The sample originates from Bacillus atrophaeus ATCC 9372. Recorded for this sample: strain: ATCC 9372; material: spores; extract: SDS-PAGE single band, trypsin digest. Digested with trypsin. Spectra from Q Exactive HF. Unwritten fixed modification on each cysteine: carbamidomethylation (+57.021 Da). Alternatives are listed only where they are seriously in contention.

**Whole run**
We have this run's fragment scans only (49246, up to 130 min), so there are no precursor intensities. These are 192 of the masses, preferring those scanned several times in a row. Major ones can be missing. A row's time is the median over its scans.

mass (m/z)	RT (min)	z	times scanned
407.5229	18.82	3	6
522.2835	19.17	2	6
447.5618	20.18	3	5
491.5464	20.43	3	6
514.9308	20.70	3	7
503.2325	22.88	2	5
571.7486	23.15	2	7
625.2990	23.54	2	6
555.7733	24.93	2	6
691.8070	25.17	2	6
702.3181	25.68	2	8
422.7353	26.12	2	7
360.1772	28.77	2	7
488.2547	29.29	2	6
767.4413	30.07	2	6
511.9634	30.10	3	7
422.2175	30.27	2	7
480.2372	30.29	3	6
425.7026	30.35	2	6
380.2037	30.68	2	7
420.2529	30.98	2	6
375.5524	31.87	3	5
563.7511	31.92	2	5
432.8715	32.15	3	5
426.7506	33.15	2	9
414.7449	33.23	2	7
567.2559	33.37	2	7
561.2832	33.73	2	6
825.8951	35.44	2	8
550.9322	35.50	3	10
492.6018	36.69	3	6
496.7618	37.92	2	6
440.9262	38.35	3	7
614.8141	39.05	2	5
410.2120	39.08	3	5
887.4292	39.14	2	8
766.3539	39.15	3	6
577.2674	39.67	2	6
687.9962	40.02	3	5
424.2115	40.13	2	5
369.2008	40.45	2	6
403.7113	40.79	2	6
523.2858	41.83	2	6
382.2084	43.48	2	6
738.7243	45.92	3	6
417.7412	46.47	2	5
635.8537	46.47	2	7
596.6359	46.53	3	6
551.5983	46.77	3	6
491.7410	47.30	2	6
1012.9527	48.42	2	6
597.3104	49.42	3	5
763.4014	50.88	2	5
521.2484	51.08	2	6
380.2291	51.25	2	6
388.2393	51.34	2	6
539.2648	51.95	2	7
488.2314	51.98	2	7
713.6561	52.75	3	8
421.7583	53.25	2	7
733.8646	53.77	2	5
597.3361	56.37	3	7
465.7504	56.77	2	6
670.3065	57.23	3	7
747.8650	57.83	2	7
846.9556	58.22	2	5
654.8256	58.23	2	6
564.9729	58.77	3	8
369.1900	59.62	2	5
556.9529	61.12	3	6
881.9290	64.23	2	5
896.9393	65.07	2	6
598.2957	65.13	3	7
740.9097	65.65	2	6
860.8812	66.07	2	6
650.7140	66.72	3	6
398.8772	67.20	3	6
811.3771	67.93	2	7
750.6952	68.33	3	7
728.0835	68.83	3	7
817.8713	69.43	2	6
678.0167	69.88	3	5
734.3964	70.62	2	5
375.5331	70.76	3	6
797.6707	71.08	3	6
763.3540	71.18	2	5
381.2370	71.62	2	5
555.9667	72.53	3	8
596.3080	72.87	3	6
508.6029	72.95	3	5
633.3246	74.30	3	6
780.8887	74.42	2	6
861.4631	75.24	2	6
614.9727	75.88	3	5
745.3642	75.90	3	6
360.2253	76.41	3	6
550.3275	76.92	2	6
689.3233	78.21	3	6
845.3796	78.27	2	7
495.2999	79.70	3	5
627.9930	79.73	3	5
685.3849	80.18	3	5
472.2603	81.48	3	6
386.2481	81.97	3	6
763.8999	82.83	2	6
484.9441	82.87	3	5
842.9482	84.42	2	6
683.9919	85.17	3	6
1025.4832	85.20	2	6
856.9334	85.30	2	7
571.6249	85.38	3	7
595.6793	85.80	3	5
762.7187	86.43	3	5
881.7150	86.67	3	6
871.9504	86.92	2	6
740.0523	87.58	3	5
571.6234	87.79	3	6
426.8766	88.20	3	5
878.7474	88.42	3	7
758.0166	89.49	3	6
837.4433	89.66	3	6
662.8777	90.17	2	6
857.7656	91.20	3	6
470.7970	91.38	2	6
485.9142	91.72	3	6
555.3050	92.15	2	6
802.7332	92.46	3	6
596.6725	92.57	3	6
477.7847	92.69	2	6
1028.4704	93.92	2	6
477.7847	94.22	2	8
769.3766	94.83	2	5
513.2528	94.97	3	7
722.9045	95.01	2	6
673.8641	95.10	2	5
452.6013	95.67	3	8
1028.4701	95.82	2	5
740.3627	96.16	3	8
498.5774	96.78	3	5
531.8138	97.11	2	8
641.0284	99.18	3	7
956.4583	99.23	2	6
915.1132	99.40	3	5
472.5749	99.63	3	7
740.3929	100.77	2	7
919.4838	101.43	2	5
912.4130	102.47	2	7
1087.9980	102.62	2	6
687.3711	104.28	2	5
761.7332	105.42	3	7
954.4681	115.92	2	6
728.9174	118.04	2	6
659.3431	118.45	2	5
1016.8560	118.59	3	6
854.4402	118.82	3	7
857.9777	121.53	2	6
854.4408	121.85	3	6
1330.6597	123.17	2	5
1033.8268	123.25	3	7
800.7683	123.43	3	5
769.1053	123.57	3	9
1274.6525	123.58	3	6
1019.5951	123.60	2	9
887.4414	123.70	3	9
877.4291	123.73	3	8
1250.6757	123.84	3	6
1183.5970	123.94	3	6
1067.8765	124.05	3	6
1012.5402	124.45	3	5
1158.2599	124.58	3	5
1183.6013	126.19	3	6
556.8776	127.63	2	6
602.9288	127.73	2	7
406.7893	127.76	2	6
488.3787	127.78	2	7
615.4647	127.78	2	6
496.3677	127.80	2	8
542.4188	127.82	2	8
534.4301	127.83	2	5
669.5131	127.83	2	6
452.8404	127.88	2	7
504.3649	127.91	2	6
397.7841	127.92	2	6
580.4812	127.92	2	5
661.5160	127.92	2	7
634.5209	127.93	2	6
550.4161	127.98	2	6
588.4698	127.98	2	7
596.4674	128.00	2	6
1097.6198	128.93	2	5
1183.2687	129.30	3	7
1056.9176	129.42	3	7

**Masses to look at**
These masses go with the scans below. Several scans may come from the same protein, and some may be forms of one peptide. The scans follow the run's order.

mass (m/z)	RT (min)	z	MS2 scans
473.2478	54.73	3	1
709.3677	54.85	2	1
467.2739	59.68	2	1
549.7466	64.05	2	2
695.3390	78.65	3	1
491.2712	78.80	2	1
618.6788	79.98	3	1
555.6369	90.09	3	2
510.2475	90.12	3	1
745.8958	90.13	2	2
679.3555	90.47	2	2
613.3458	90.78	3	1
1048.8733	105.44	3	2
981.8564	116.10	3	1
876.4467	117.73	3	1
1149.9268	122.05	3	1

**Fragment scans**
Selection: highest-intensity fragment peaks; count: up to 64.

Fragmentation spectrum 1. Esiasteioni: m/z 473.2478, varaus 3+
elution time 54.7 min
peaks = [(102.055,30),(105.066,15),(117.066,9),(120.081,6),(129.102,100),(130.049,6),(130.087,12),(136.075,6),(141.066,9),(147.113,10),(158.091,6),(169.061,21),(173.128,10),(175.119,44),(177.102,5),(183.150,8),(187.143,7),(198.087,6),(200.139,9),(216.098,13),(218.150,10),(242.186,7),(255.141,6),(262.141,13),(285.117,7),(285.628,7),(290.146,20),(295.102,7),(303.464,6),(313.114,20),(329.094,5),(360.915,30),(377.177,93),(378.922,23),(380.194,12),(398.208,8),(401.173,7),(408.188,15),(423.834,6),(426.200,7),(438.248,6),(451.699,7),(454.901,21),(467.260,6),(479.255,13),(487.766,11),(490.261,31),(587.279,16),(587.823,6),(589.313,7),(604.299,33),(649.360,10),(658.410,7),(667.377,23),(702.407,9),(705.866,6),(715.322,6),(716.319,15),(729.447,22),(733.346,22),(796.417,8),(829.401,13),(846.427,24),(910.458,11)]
Ion assignments: 175.12 -> y(1) +R, 290.15 -> y(2) +D, 377.18 -> y(3) +S, 490.26 -> y(4) +L, 604.30 -> y(5) +N, 733.35 -> y(6) +E, 846.43 -> y(7) +L, 487.77 -> y(8)^2 +K, 587.82 -> y(10)^2 +SL, 158.09 -> y(1)-NH3, 587.28 -> y(5)-NH3, 716.32 -> y(6)-NH3, 829.40 -> y(7)-NH3, 479.26 -> y(8)-NH3^2, 169.06 -> b(2)-H2O, 313.11 -> b(4)-H2O, 426.20 -> b(5)-H2O, 667.38 -> b(7)-H2O, 796.42 -> b(8)-H2O, 910.46 -> b(9)-H2O, 102.06 -> a(1), 216.10 -> a(3), 242.19 -> int(LK)
Possible sequences:
1. EGGSLKLENLSDR (very high, 99%)
Protein: Anti-sigma factor antagonist (BATR1942_21095, A0ABM5M601)

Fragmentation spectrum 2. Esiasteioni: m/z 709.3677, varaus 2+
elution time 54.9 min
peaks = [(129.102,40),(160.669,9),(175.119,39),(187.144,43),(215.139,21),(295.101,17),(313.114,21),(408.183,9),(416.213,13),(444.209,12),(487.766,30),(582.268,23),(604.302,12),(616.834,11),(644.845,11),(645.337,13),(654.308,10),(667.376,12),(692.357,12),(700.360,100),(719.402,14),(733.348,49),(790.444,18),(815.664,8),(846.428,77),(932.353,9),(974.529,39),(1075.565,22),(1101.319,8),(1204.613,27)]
The same neutral mass as scan 1, in a different charge state and at about the same time. Shared peaks include that scan's y(1), y(5), y(6), y(7) and y(8)^2.
Ion assignments: 175.12 -> y(1) +R, 604.30 -> y(5), 733.35 -> y(6) +E, 846.43 -> y(7) +L, 974.53 -> y(8) +K, 487.77 -> y(8)^2, 644.85 -> y(12)^2, 444.21 -> b(5), 313.11 -> b(4)-H2O, 667.38 -> b(7)-H2O, 416.21 -> a(5), 700.36 -> precursor-H2O^2
Possible sequences:
1. EGGSLKLENLSDR (very high, 99%)
Protein: Anti-sigma factor antagonist (BATR1942_21095, A0ABM5M601)

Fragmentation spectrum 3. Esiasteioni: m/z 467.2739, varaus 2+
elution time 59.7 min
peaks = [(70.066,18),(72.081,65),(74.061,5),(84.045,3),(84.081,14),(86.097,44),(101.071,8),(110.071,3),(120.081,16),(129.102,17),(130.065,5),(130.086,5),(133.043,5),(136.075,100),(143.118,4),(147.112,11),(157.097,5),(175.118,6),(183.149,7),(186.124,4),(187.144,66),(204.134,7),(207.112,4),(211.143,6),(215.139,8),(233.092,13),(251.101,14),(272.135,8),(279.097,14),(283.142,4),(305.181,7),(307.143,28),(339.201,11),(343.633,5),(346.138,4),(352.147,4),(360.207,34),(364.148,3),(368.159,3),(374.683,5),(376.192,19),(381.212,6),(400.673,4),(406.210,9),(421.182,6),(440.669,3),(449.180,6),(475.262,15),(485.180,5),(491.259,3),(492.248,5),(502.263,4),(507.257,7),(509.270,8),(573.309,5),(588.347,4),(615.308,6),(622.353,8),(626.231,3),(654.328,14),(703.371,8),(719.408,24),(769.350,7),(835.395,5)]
Ion assignments: 147.11 -> y(1) +K, 381.21 -> y(3) +YA, 509.27 -> y(4) +Q, 622.35 -> y(5) +L, 719.41 -> y(6) +P, 360.21 -> y(6)^2, 215.14 -> b(2) +TL, 129.10 -> y(1)-H2O, 130.09 -> y(1)-NH3, 491.26 -> y(4)-H2O, 492.25 -> y(4)-NH3, 74.06 -> a(1), 187.14 -> a(2), 183.15 -> int(LP-CO), 211.14 -> int(LP), 339.20 -> int(PLQ), 502.26 -> int(PLQY), 70.07 -> Imm-P, 84.05 -> Imm-Q-NH3, 84.08 -> Imm-K-NH3, 86.10 -> Imm-L/I, 101.07 -> Imm-Q, 136.08 -> Imm-Y
Possible sequences:
1. TLPLQYAK (very high, 99%)
Protein: Intracellular serine protease (BATR1942_04315, A0ABM5LVQ0)
Probably mixed in: YDFTVCK, charge 2, m/z 466.71; its peaks: 279.10 -> b(2), 307.14 -> y(2), 406.21 -> y(3), 507.26 -> y(4), 654.33 -> y(5), 769.35 -> y(6)

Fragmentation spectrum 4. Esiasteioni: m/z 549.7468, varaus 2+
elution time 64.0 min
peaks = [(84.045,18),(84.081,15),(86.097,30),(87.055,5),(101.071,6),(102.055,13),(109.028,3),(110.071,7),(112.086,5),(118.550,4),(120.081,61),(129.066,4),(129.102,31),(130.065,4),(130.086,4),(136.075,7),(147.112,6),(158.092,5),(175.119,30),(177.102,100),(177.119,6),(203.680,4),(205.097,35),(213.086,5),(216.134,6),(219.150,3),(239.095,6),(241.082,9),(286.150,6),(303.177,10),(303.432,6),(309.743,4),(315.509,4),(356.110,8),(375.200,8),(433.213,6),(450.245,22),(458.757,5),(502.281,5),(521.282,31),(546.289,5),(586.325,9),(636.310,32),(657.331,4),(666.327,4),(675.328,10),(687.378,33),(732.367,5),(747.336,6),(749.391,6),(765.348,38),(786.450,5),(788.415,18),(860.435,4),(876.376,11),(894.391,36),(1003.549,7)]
Ion assignments: 175.12 -> y(1) +R, 303.18 -> y(2) +Q, 450.25 -> y(3) +F, 521.28 -> y(4) +A, 636.31 -> y(5) +D, 765.35 -> y(6) +E, 894.39 -> y(7) +E, 205.10 -> b(2) +GF, 158.09 -> y(1)-NH3, 286.15 -> y(2)-NH3, 747.34 -> y(6)-H2O, 876.38 -> y(7)-H2O, 177.10 -> a(2), 84.05 -> Imm-E-H2O, 101.07 -> Imm-Q, 102.06 -> Imm-E, 112.09 -> Imm-R-NH3, 120.08 -> Imm-F
Possible sequences:
1. GFEEDAFQR (very high, 99%)
Protein: Intracellular serine protease (BATR1942_04315, A0ABM5LVQ0)

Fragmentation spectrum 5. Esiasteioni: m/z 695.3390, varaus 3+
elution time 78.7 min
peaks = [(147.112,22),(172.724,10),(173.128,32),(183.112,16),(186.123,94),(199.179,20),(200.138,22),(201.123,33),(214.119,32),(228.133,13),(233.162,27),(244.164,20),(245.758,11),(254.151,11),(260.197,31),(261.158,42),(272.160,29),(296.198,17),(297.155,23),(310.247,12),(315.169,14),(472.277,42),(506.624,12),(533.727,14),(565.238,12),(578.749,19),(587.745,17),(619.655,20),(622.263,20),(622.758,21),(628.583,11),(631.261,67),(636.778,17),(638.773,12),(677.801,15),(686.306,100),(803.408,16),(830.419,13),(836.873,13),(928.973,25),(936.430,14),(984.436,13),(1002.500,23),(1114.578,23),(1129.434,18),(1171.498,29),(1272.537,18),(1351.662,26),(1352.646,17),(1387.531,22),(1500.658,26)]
Ion assignments: 147.11 -> y(1) +K, 260.20 -> y(2) +L, 472.28 -> y(4) +PD, 1171.50 -> y(10), 1272.54 -> y(11) +T, 636.78 -> y(11)^2, 1500.66 -> y(13) +LD, 214.12 -> b(2) +NV, 315.17 -> b(3) +T, 228.13 -> y(4)-NH3^2, 936.43 -> y(8)-H2O, 297.16 -> b(3)-H2O, 186.12 -> a(2), 254.15 -> int(TVA-H2O), 272.16 -> int(TVA)
Possible sequences:
1. NVTVAVLDTGCDTEHPDLK (high, 90%)
Protein: Intracellular serine protease (BATR1942_04315, A0ABM5LVQ0)

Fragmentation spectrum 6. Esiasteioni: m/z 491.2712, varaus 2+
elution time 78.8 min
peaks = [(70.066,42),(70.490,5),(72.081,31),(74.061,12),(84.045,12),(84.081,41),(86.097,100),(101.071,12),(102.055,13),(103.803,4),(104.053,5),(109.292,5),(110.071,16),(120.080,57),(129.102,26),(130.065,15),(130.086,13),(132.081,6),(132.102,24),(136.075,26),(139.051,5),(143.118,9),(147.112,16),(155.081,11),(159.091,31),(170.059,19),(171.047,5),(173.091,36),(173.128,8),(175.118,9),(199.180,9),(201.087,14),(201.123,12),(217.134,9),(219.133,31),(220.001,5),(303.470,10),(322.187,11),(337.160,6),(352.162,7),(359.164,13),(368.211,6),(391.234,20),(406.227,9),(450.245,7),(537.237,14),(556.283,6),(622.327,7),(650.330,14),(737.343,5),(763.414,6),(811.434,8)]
Ion assignments: 132.10 -> y(1) +L, 219.13 -> y(2) +S, 391.23 -> y(7)^2, 201.09 -> b(2) +AE, 537.24 -> b(5) +QAH, 650.33 -> b(6) +L, 763.41 -> b(7) +L, 201.12 -> y(2)-H2O, 173.09 -> a(2), 622.33 -> a(6), 322.19 -> int(AHL), 337.16 -> int(QAH), 450.25 -> int(QAHL), 84.05 -> Imm-E-H2O, 86.10 -> Imm-L/I, 101.07 -> Imm-Q, 102.06 -> Imm-E, 110.07 -> Imm-H
Possible sequences:
1. AEQAHLLSL (very high, 99%)
Protein: Intracellular serine protease (BATR1942_04315, A0ABM5LVQ0)

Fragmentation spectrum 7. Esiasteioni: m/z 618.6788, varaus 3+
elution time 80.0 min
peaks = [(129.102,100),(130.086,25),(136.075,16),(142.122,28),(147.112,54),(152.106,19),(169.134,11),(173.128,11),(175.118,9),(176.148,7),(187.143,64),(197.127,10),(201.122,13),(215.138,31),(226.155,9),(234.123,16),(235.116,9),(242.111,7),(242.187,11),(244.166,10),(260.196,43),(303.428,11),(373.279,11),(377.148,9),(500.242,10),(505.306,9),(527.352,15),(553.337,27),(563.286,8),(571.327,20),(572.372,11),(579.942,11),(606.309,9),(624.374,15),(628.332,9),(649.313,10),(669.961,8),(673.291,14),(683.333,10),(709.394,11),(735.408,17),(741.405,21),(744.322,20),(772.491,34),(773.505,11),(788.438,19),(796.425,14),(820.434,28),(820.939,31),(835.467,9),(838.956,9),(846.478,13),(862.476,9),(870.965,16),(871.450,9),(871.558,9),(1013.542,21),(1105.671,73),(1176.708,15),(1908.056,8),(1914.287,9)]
Ion assignments: 147.11 -> y(1) +K, 260.20 -> y(2) +I, 373.28 -> y(3) +L, 187.14 -> y(3)^2, 772.49 -> y(8), 871.56 -> y(9) +V, 1105.67 -> y(11) +PH, 553.34 -> y(11)^2, 1176.71 -> y(12) +A, 624.37 -> y(13)^2 +A, 741.41 -> y(15)^2 +SM(+15.99), 820.43 -> y(17)^2 +GT, 870.97 -> y(18)^2 +T, 215.14 -> b(2) +LT, 649.31 -> b(14)^2, 129.10 -> y(1)-H2O, 130.09 -> y(1)-NH3, 242.19 -> y(2)-H2O, 788.44 -> y(17)-CH4SO^2, 197.13 -> b(2)-H2O, 244.17 -> a(3), 235.12 -> int(PH), 377.15 -> int(SM(+15.99)AA), 820.94 -> y(17)^2 iso1
Possible sequences:
1. LTGTSM(+15.99)AAPHVSGALALIK (very high, 99%)
Protein: Intracellular serine protease (BATR1942_04315, A0ABM5LVQ0)

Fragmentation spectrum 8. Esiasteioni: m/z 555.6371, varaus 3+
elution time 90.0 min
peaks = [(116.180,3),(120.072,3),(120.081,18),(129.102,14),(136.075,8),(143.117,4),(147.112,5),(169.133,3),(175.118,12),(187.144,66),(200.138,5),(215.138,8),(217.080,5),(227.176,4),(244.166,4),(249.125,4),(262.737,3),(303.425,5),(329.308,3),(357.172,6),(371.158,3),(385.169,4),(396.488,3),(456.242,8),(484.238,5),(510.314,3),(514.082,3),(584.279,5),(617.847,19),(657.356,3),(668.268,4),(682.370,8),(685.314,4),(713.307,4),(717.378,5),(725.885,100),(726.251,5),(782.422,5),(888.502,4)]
Ion assignments: 175.12 -> y(1) +R, 617.85 -> y(10)^2, 682.37 -> y(11)^2 +E, 725.89 -> y(12)^2 +S, 782.42 -> y(13)^2 +L, 215.14 -> b(2) +TL, 888.50 -> y(7)-NH3, 717.38 -> y(12)-NH3^2, 187.14 -> a(2), 217.08 -> int(SE), 136.08 -> Imm-Y
Possible sequences:
1. TLSESEIYAQLVRR (high, 90%)
Protein: Intracellular serine protease (BATR1942_04315, A0ABM5LVQ0)

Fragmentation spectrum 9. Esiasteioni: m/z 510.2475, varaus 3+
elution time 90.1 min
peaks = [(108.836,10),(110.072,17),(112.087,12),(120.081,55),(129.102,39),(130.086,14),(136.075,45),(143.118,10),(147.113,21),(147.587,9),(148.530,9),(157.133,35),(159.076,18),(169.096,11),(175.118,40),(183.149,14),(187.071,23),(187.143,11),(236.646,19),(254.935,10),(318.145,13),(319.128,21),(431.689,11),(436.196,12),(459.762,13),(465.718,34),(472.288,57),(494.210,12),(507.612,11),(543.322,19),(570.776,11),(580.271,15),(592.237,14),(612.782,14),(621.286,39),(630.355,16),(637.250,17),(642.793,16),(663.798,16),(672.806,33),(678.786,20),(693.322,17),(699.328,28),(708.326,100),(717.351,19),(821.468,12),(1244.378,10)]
Ion assignments: 175.12 -> y(1) +R, 472.29 -> y(4) +PSL, 236.65 -> y(4)^2, 543.32 -> y(5) +A, 630.36 -> y(6) +S, 672.81 -> y(12)^2, 708.33 -> y(13)^2 +A, 637.25 -> b(6), 663.80 -> y(12)-H2O^2, 699.33 -> y(13)-H2O^2, 157.13 -> a(2), 159.08 -> int(SA), 169.10 -> int(AP), 112.09 -> Imm-R-NH3, 136.08 -> Imm-Y
Possible sequences:
1. IAGEIDVYSAPSLR with a calcium ion in place of two protons (+37.947 Da) (unlocalised) (high, 90%)
Protein: Anti-sigma factor antagonist (BATR1942_21095, A0ABM5M601)

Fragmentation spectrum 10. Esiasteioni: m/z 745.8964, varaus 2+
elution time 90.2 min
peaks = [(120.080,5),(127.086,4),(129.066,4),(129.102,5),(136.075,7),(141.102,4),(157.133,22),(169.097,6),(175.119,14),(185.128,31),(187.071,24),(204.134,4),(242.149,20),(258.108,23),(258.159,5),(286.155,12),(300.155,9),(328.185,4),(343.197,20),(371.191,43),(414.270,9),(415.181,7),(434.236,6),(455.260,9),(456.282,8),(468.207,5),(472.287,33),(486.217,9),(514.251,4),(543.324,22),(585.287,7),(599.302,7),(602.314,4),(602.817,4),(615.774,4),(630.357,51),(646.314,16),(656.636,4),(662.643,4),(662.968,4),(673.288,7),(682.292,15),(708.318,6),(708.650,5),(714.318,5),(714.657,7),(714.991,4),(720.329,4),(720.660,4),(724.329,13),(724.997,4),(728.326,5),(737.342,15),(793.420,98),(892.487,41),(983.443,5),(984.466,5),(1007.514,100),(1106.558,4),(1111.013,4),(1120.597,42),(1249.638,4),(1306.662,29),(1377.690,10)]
Against scan 9, this peptide measures about 37.94 Da lighter. Recurring here: scan 9's y(1), y(4), y(5) and y(6). Shifted by that mass: scan 9's b(6) to 599.30.
Ion assignments: 175.12 -> y(1) +R, 472.29 -> y(4) +PSL, 543.32 -> y(5) +A, 630.36 -> y(6) +S, 793.42 -> y(7) +Y, 892.49 -> y(8) +V, 1007.51 -> y(9) +D, 1120.60 -> y(10) +I, 1249.64 -> y(11) +E, 1306.66 -> y(12) +G, 1377.69 -> y(13) +A, 185.13 -> b(2) +IA, 242.15 -> b(3) +G, 371.19 -> b(4) +E, 599.30 -> b(6) +ID, 455.26 -> y(4)-NH3, 157.13 -> a(2), 343.20 -> a(4), 129.07 -> int(AG), 141.10 -> int(AP-CO), 169.10 -> int(AP), 187.07 -> int(GE), 258.11 -> int(AGE), 300.16 -> int(GEI), 328.19 -> int(IDV), 415.18 -> int(GEID), 136.08 -> Imm-Y
Possible sequences:
1. IAGEIDVYSAPSLR (very high, 99%)
Protein: Anti-sigma factor antagonist (BATR1942_21095, A0ABM5M601)

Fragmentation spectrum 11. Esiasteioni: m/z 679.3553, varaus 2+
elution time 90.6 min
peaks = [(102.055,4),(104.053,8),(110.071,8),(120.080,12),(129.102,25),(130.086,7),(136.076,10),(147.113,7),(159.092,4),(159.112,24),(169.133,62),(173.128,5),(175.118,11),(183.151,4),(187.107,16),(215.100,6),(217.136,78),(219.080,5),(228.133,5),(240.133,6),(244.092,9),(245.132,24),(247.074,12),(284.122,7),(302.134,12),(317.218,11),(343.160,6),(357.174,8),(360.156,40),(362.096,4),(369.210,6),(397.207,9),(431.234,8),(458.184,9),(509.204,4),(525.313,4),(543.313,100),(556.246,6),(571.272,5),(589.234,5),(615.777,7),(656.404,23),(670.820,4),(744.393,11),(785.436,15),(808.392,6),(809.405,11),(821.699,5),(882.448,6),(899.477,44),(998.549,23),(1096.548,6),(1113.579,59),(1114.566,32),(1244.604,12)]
Ion assignments: 147.11 -> y(1) +K, 317.22 -> y(3) +GI, 543.31 -> y(5) +PE, 656.40 -> y(6) +L, 785.44 -> y(7) +E, 899.48 -> y(8) +N, 998.55 -> y(9) +V, 1113.58 -> y(10) +D, 1244.60 -> y(11) +M, 245.13 -> b(2) +IM, 360.16 -> b(3) +D, 129.10 -> y(1)-H2O, 130.09 -> y(1)-NH3, 882.45 -> y(8)-NH3, 1096.55 -> y(10)-NH3, 556.25 -> b(5)-NH3, 217.14 -> a(2), 187.11 -> int(DV-CO), 215.10 -> int(DV), 219.08 -> int(MD-CO), 244.09 -> int(NE), 247.07 -> int(MD), 284.12 -> int(PEG), 343.16 -> int(VNE), 357.17 -> int(NEL), 397.21 -> int(LPEG), 458.18 -> int(DVNE), 102.06 -> Imm-E, 104.05 -> Imm-M
Possible sequences:
1. IMDVNELPEGIK (very high, 99%)
Protein: Intracellular serine protease (BATR1942_04315, A0ABM5LVQ0)

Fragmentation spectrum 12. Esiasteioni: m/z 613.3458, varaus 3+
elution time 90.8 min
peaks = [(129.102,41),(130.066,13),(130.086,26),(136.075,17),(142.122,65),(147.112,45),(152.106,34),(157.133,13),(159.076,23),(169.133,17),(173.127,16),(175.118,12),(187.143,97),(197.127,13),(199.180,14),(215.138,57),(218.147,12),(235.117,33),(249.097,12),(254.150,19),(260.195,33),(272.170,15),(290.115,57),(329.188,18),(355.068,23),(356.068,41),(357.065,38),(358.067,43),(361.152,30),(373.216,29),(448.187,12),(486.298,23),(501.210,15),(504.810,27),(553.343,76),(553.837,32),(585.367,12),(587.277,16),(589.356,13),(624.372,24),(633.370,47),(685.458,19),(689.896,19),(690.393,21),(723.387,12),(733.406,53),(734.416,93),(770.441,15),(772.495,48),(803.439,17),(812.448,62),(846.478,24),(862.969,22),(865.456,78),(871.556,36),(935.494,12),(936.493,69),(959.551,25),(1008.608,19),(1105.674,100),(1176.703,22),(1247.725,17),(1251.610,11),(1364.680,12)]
Against scan 7, the neutral mass is about 16.00 Da lighter. The peaks in common include that scan's y(2), y(3)^2, y(8), y(9), y(11), y(11)^2, y(12) and y(13)^2. Shifted by that mass, divided by the ion's charge: that scan's y(15)^2 to 733.41, y(17)^2 to 812.45, y(18)^2 to 862.97.
Ion assignments: 147.11 -> y(1) +K, 260.20 -> y(2) +I, 187.14 -> y(3)^2 +L, 685.46 -> y(7), 772.50 -> y(8) +S, 871.56 -> y(9) +V, 1008.61 -> y(10) +H, 504.81 -> y(10)^2, 1105.67 -> y(11) +P, 553.34 -> y(11)^2, 1176.70 -> y(12) +A, 1247.73 -> y(13) +A, 624.37 -> y(13)^2, 689.90 -> y(14)^2 +M, 733.41 -> y(15)^2 +S, 812.45 -> y(17)^2 +GT, 862.97 -> y(18)^2 +T, 215.14 -> b(2) +LT, 129.10 -> y(1)-H2O, 130.09 -> y(1)-NH3, 803.44 -> y(17)-H2O^2, 197.13 -> b(2)-H2O, 254.15 -> b(3)-H2O, 235.12 -> int(PH), 690.39 -> y(14)^2 iso1
Possible sequences:
1. LTGTSMAAPHVSGALALIK (very high, 99%)
Protein: Intracellular serine protease (BATR1942_04315, A0ABM5LVQ0)
Probably mixed in: TGMAMTFITPR, charge 2, m/z 613.31; its peaks: 159.08 -> b(2), 175.12 -> y(1), 272.17 -> y(2), 290.12 -> b(3), 361.15 -> b(4), 373.22 -> y(3), 486.30 -> y(4), 633.37 -> y(5), 734.42 -> y(6), 865.46 -> y(7), 936.49 -> y(8)

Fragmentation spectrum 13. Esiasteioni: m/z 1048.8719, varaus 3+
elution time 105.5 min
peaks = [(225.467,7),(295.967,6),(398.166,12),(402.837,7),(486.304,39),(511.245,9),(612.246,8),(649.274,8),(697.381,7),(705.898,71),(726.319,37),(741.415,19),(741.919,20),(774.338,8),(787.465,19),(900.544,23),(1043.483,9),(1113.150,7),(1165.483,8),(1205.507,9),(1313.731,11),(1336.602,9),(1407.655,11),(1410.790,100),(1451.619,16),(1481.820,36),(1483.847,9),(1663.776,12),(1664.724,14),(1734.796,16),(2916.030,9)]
Ion assignments: 486.30 -> y(4), 787.47 -> y(7) +STL, 900.54 -> y(8) +L, 1313.73 -> y(12), 1410.79 -> y(13) +P, 705.90 -> y(13)^2, 1481.82 -> y(14) +A, 741.42 -> y(14)^2, 1336.60 -> b(12), 1451.62 -> b(13) +D, 726.32 -> b(13)^2, 1663.78 -> b(15) +LV, 1734.80 -> b(16) +A, 697.38 -> y(13)-NH3^2, 1205.51 -> b(11)-H2O, 774.34 -> b(14)-NH3^2, 398.17 -> int(PGEN), 741.92 -> y(14)^2 iso1
Possible sequences:
1. ESSEFSNANKEIDLVAPGENILSTLPNKK (high, 90%)
Protein: Intracellular serine protease (BATR1942_04315, A0ABM5LVQ0)

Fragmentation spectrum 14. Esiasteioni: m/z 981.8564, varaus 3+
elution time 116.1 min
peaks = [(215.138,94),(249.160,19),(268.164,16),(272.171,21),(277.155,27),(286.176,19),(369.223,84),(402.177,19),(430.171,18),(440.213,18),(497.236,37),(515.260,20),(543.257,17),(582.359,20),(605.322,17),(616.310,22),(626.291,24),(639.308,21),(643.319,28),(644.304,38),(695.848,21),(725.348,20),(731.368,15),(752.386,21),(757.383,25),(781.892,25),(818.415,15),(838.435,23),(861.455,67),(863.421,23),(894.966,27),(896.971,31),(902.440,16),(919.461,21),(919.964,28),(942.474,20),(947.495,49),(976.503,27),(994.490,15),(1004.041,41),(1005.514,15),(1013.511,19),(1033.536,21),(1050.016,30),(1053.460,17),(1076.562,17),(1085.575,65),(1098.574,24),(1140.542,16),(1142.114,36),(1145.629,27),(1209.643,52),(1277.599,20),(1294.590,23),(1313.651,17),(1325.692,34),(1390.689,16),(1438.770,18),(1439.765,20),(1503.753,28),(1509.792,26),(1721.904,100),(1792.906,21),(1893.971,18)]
Ion assignments: 582.36 -> y(5), 1325.69 -> y(12), 1438.77 -> y(13) +L, 1721.90 -> y(16) +PDA, 861.46 -> y(16)^2, 896.97 -> y(17)^2 +A, 1893.97 -> y(18) +T, 947.50 -> y(18)^2, 1004.04 -> y(19)^2 +L, 1085.58 -> y(20)^2 +Y, 1142.11 -> y(21)^2 +L, 215.14 -> b(2) +TL, 286.18 -> b(3) +A, 1076.56 -> y(20)-H2O^2, 268.16 -> b(3)-H2O, 440.21 -> b(5)-NH3, 497.24 -> b(6)-NH3, 643.32 -> b(7)-H2O, 644.30 -> b(7)-NH3, 757.38 -> b(8)-NH3, 919.46 -> b(9)-H2O, 1033.54 -> b(10)-NH3, 249.16 -> int(LY-CO), 277.16 -> int(LY), 1439.77 -> y(13) iso1
Possible sequences:
1. TLAGNGFLYLTAPDALSEKAEQAHLLSL (high, 90%)
Protein: Intracellular serine protease (BATR1942_04315, A0ABM5LVQ0)

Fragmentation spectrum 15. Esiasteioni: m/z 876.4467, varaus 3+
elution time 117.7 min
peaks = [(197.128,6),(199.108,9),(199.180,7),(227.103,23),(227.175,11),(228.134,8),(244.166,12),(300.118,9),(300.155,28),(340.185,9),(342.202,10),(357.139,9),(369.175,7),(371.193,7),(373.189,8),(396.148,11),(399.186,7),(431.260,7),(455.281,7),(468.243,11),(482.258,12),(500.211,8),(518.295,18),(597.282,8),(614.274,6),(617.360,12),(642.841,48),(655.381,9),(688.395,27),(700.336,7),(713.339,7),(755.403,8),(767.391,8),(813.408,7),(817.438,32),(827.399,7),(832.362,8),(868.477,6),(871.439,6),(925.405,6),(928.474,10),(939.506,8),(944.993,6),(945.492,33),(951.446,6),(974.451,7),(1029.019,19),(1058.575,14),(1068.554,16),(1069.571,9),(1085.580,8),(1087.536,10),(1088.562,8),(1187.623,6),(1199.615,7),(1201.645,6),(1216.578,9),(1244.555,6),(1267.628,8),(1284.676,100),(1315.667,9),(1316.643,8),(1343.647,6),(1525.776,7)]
Ion assignments: 431.26 -> y(4), 518.30 -> y(5) +S, 617.36 -> y(6) +V, 688.40 -> y(7) +A, 817.44 -> y(8) +E, 945.49 -> y(9) +Q, 1058.58 -> y(10) +L, 1187.62 -> y(11) +E, 1284.68 -> y(12) +P, 642.84 -> y(12)^2, 300.16 -> b(3) +ADI, 1343.65 -> b(14), 928.47 -> y(9)-NH3, 482.26 -> b(5)-H2O, 700.34 -> b(7)-H2O, 813.41 -> b(8)-H2O, 197.13 -> int(VP), 199.11 -> int(PE-CO), 199.18 -> int(II-CO), 227.10 -> int(PE), 227.18 -> int(II), 228.13 -> int(LGG), 300.12 -> int(PSD), 340.19 -> int(PEL), 342.20 -> int(DII), 357.14 -> int(GPSD), 371.19 -> int(ELQ), 399.19 -> int(PSDV), 468.24 -> int(PELQ), 597.28 -> int(PELQE)
Possible sequences:
1. ADIISMSLGGPSDVPELQEAVSNAVK (high, 90%)
Protein: Intracellular serine protease (BATR1942_04315, A0ABM5LVQ0)

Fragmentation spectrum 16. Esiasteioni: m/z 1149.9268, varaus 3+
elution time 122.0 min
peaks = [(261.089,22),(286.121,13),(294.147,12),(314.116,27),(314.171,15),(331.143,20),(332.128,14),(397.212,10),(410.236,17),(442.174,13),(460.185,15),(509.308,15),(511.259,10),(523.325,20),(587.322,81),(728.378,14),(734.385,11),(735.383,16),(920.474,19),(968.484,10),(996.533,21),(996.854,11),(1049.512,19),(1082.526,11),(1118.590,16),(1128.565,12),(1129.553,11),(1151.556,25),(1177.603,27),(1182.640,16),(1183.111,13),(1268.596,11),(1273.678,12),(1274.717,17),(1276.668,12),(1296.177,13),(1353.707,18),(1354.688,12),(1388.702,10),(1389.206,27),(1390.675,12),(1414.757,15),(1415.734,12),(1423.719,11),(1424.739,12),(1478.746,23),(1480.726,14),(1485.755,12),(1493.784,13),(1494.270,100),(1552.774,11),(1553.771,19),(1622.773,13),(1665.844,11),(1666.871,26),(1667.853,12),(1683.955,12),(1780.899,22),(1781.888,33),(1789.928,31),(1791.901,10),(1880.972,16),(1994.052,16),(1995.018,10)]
Ion assignments: 735.38 -> y(5), 920.47 -> y(7) +GQ, 1049.51 -> y(8) +E, 1177.60 -> y(9) +K, 1276.67 -> y(10) +V, 1552.77 -> y(12) +EF, 1665.84 -> y(13) +I, 1780.90 -> y(14) +D, 1296.18 -> y(21)^2, 1353.71 -> y(22)^2 +D, 1389.21 -> y(23)^2 +A, 1494.27 -> y(25)^2 +PI, 261.09 -> b(2) +EM, 332.13 -> b(3) +A, 460.19 -> b(4) +Q, 1781.89 -> b(16), 1485.76 -> y(25)-NH3^2, 314.12 -> b(3)-H2O, 442.17 -> b(4)-H2O, 331.14 -> int(MAQ), 410.24 -> int(AQPI), 1553.77 -> y(12) iso1
Possible sequences:
1. EMAQPIADN(+0.98)LQLELVDIEFVKEGQNWFLR with an M+1 precursor (moderate, 65%)
2. EMAQPIADNLQ(+0.98)LELVDIEFVKEGQNWFLR with an M+1 precursor (very low, 15%)
3. EMAQPIADNLQLELVDIEFVKEGQNWFLR with an M+2 precursor (very low, 10%)
The 1 Da shift has two readings: isotope or deamidation.
Protein: Ribosome maturation factor RimP (rimP, A0ABM5LWW4)

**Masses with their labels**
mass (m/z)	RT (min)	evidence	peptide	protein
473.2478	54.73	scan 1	EGGSLKLENLSDR	Anti-sigma factor antagonist (A0ABM5M601)
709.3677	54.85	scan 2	EGGSLKLENLSDR	Anti-sigma factor antagonist (A0ABM5M601)
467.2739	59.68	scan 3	TLPLQYAK	Intracellular serine protease (A0ABM5LVQ0)
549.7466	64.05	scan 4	GFEEDAFQR	Intracellular serine protease (A0ABM5LVQ0)
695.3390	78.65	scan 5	NVTVAVLDTGCDTEHPDLK	Intracellular serine protease (A0ABM5LVQ0)
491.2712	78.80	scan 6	AEQAHLLSL	Intracellular serine protease (A0ABM5LVQ0)
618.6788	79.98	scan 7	LTGTSM(+15.99)AAPHVSGALALIK	Intracellular serine protease (A0ABM5LVQ0)
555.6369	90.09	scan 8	TLSESEIYAQLVRR	Intracellular serine protease (A0ABM5LVQ0)
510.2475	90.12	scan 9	IAGEIDVYSAPSLR with a calcium ion in place of two protons (+37.947 Da) (unlocalised)	Anti-sigma factor antagonist (A0ABM5M601)
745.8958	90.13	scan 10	IAGEIDVYSAPSLR	Anti-sigma factor antagonist (A0ABM5M601)
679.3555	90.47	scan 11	IMDVNELPEGIK	Intracellular serine protease (A0ABM5LVQ0)
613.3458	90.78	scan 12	LTGTSMAAPHVSGALALIK	Intracellular serine protease (A0ABM5LVQ0)
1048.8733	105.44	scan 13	ESSEFSNANKEIDLVAPGENILSTLPNKK	Intracellular serine protease (A0ABM5LVQ0)
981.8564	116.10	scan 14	TLAGNGFLYLTAPDALSEKAEQAHLLSL	Intracellular serine protease (A0ABM5LVQ0)
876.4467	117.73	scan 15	ADIISMSLGGPSDVPELQEAVSNAVK	Intracellular serine protease (A0ABM5LVQ0)
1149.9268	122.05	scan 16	EMAQPIADN(+0.98)LQLELVDIEFVKEGQNWFLR with an M+1 precursor (uncertain)	rimP

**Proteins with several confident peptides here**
- Scans 1, 2, 9 and 10: 2 peptides of Anti-sigma factor antagonist (BATR1942_21095, A0ABM5M601). These scans cover residues 18-31 and 72-84 of its 109 residues.
- Scans 3, 4, 5, 6, 7, 8, 11, 12, 13, 14 and 15: 10 peptides of Intracellular serine protease (BATR1942_04315, A0ABM5LVQ0). These scans cover residues 16-27, 43-61, 143-168, 210-238 and 242-319 of its 319 residues.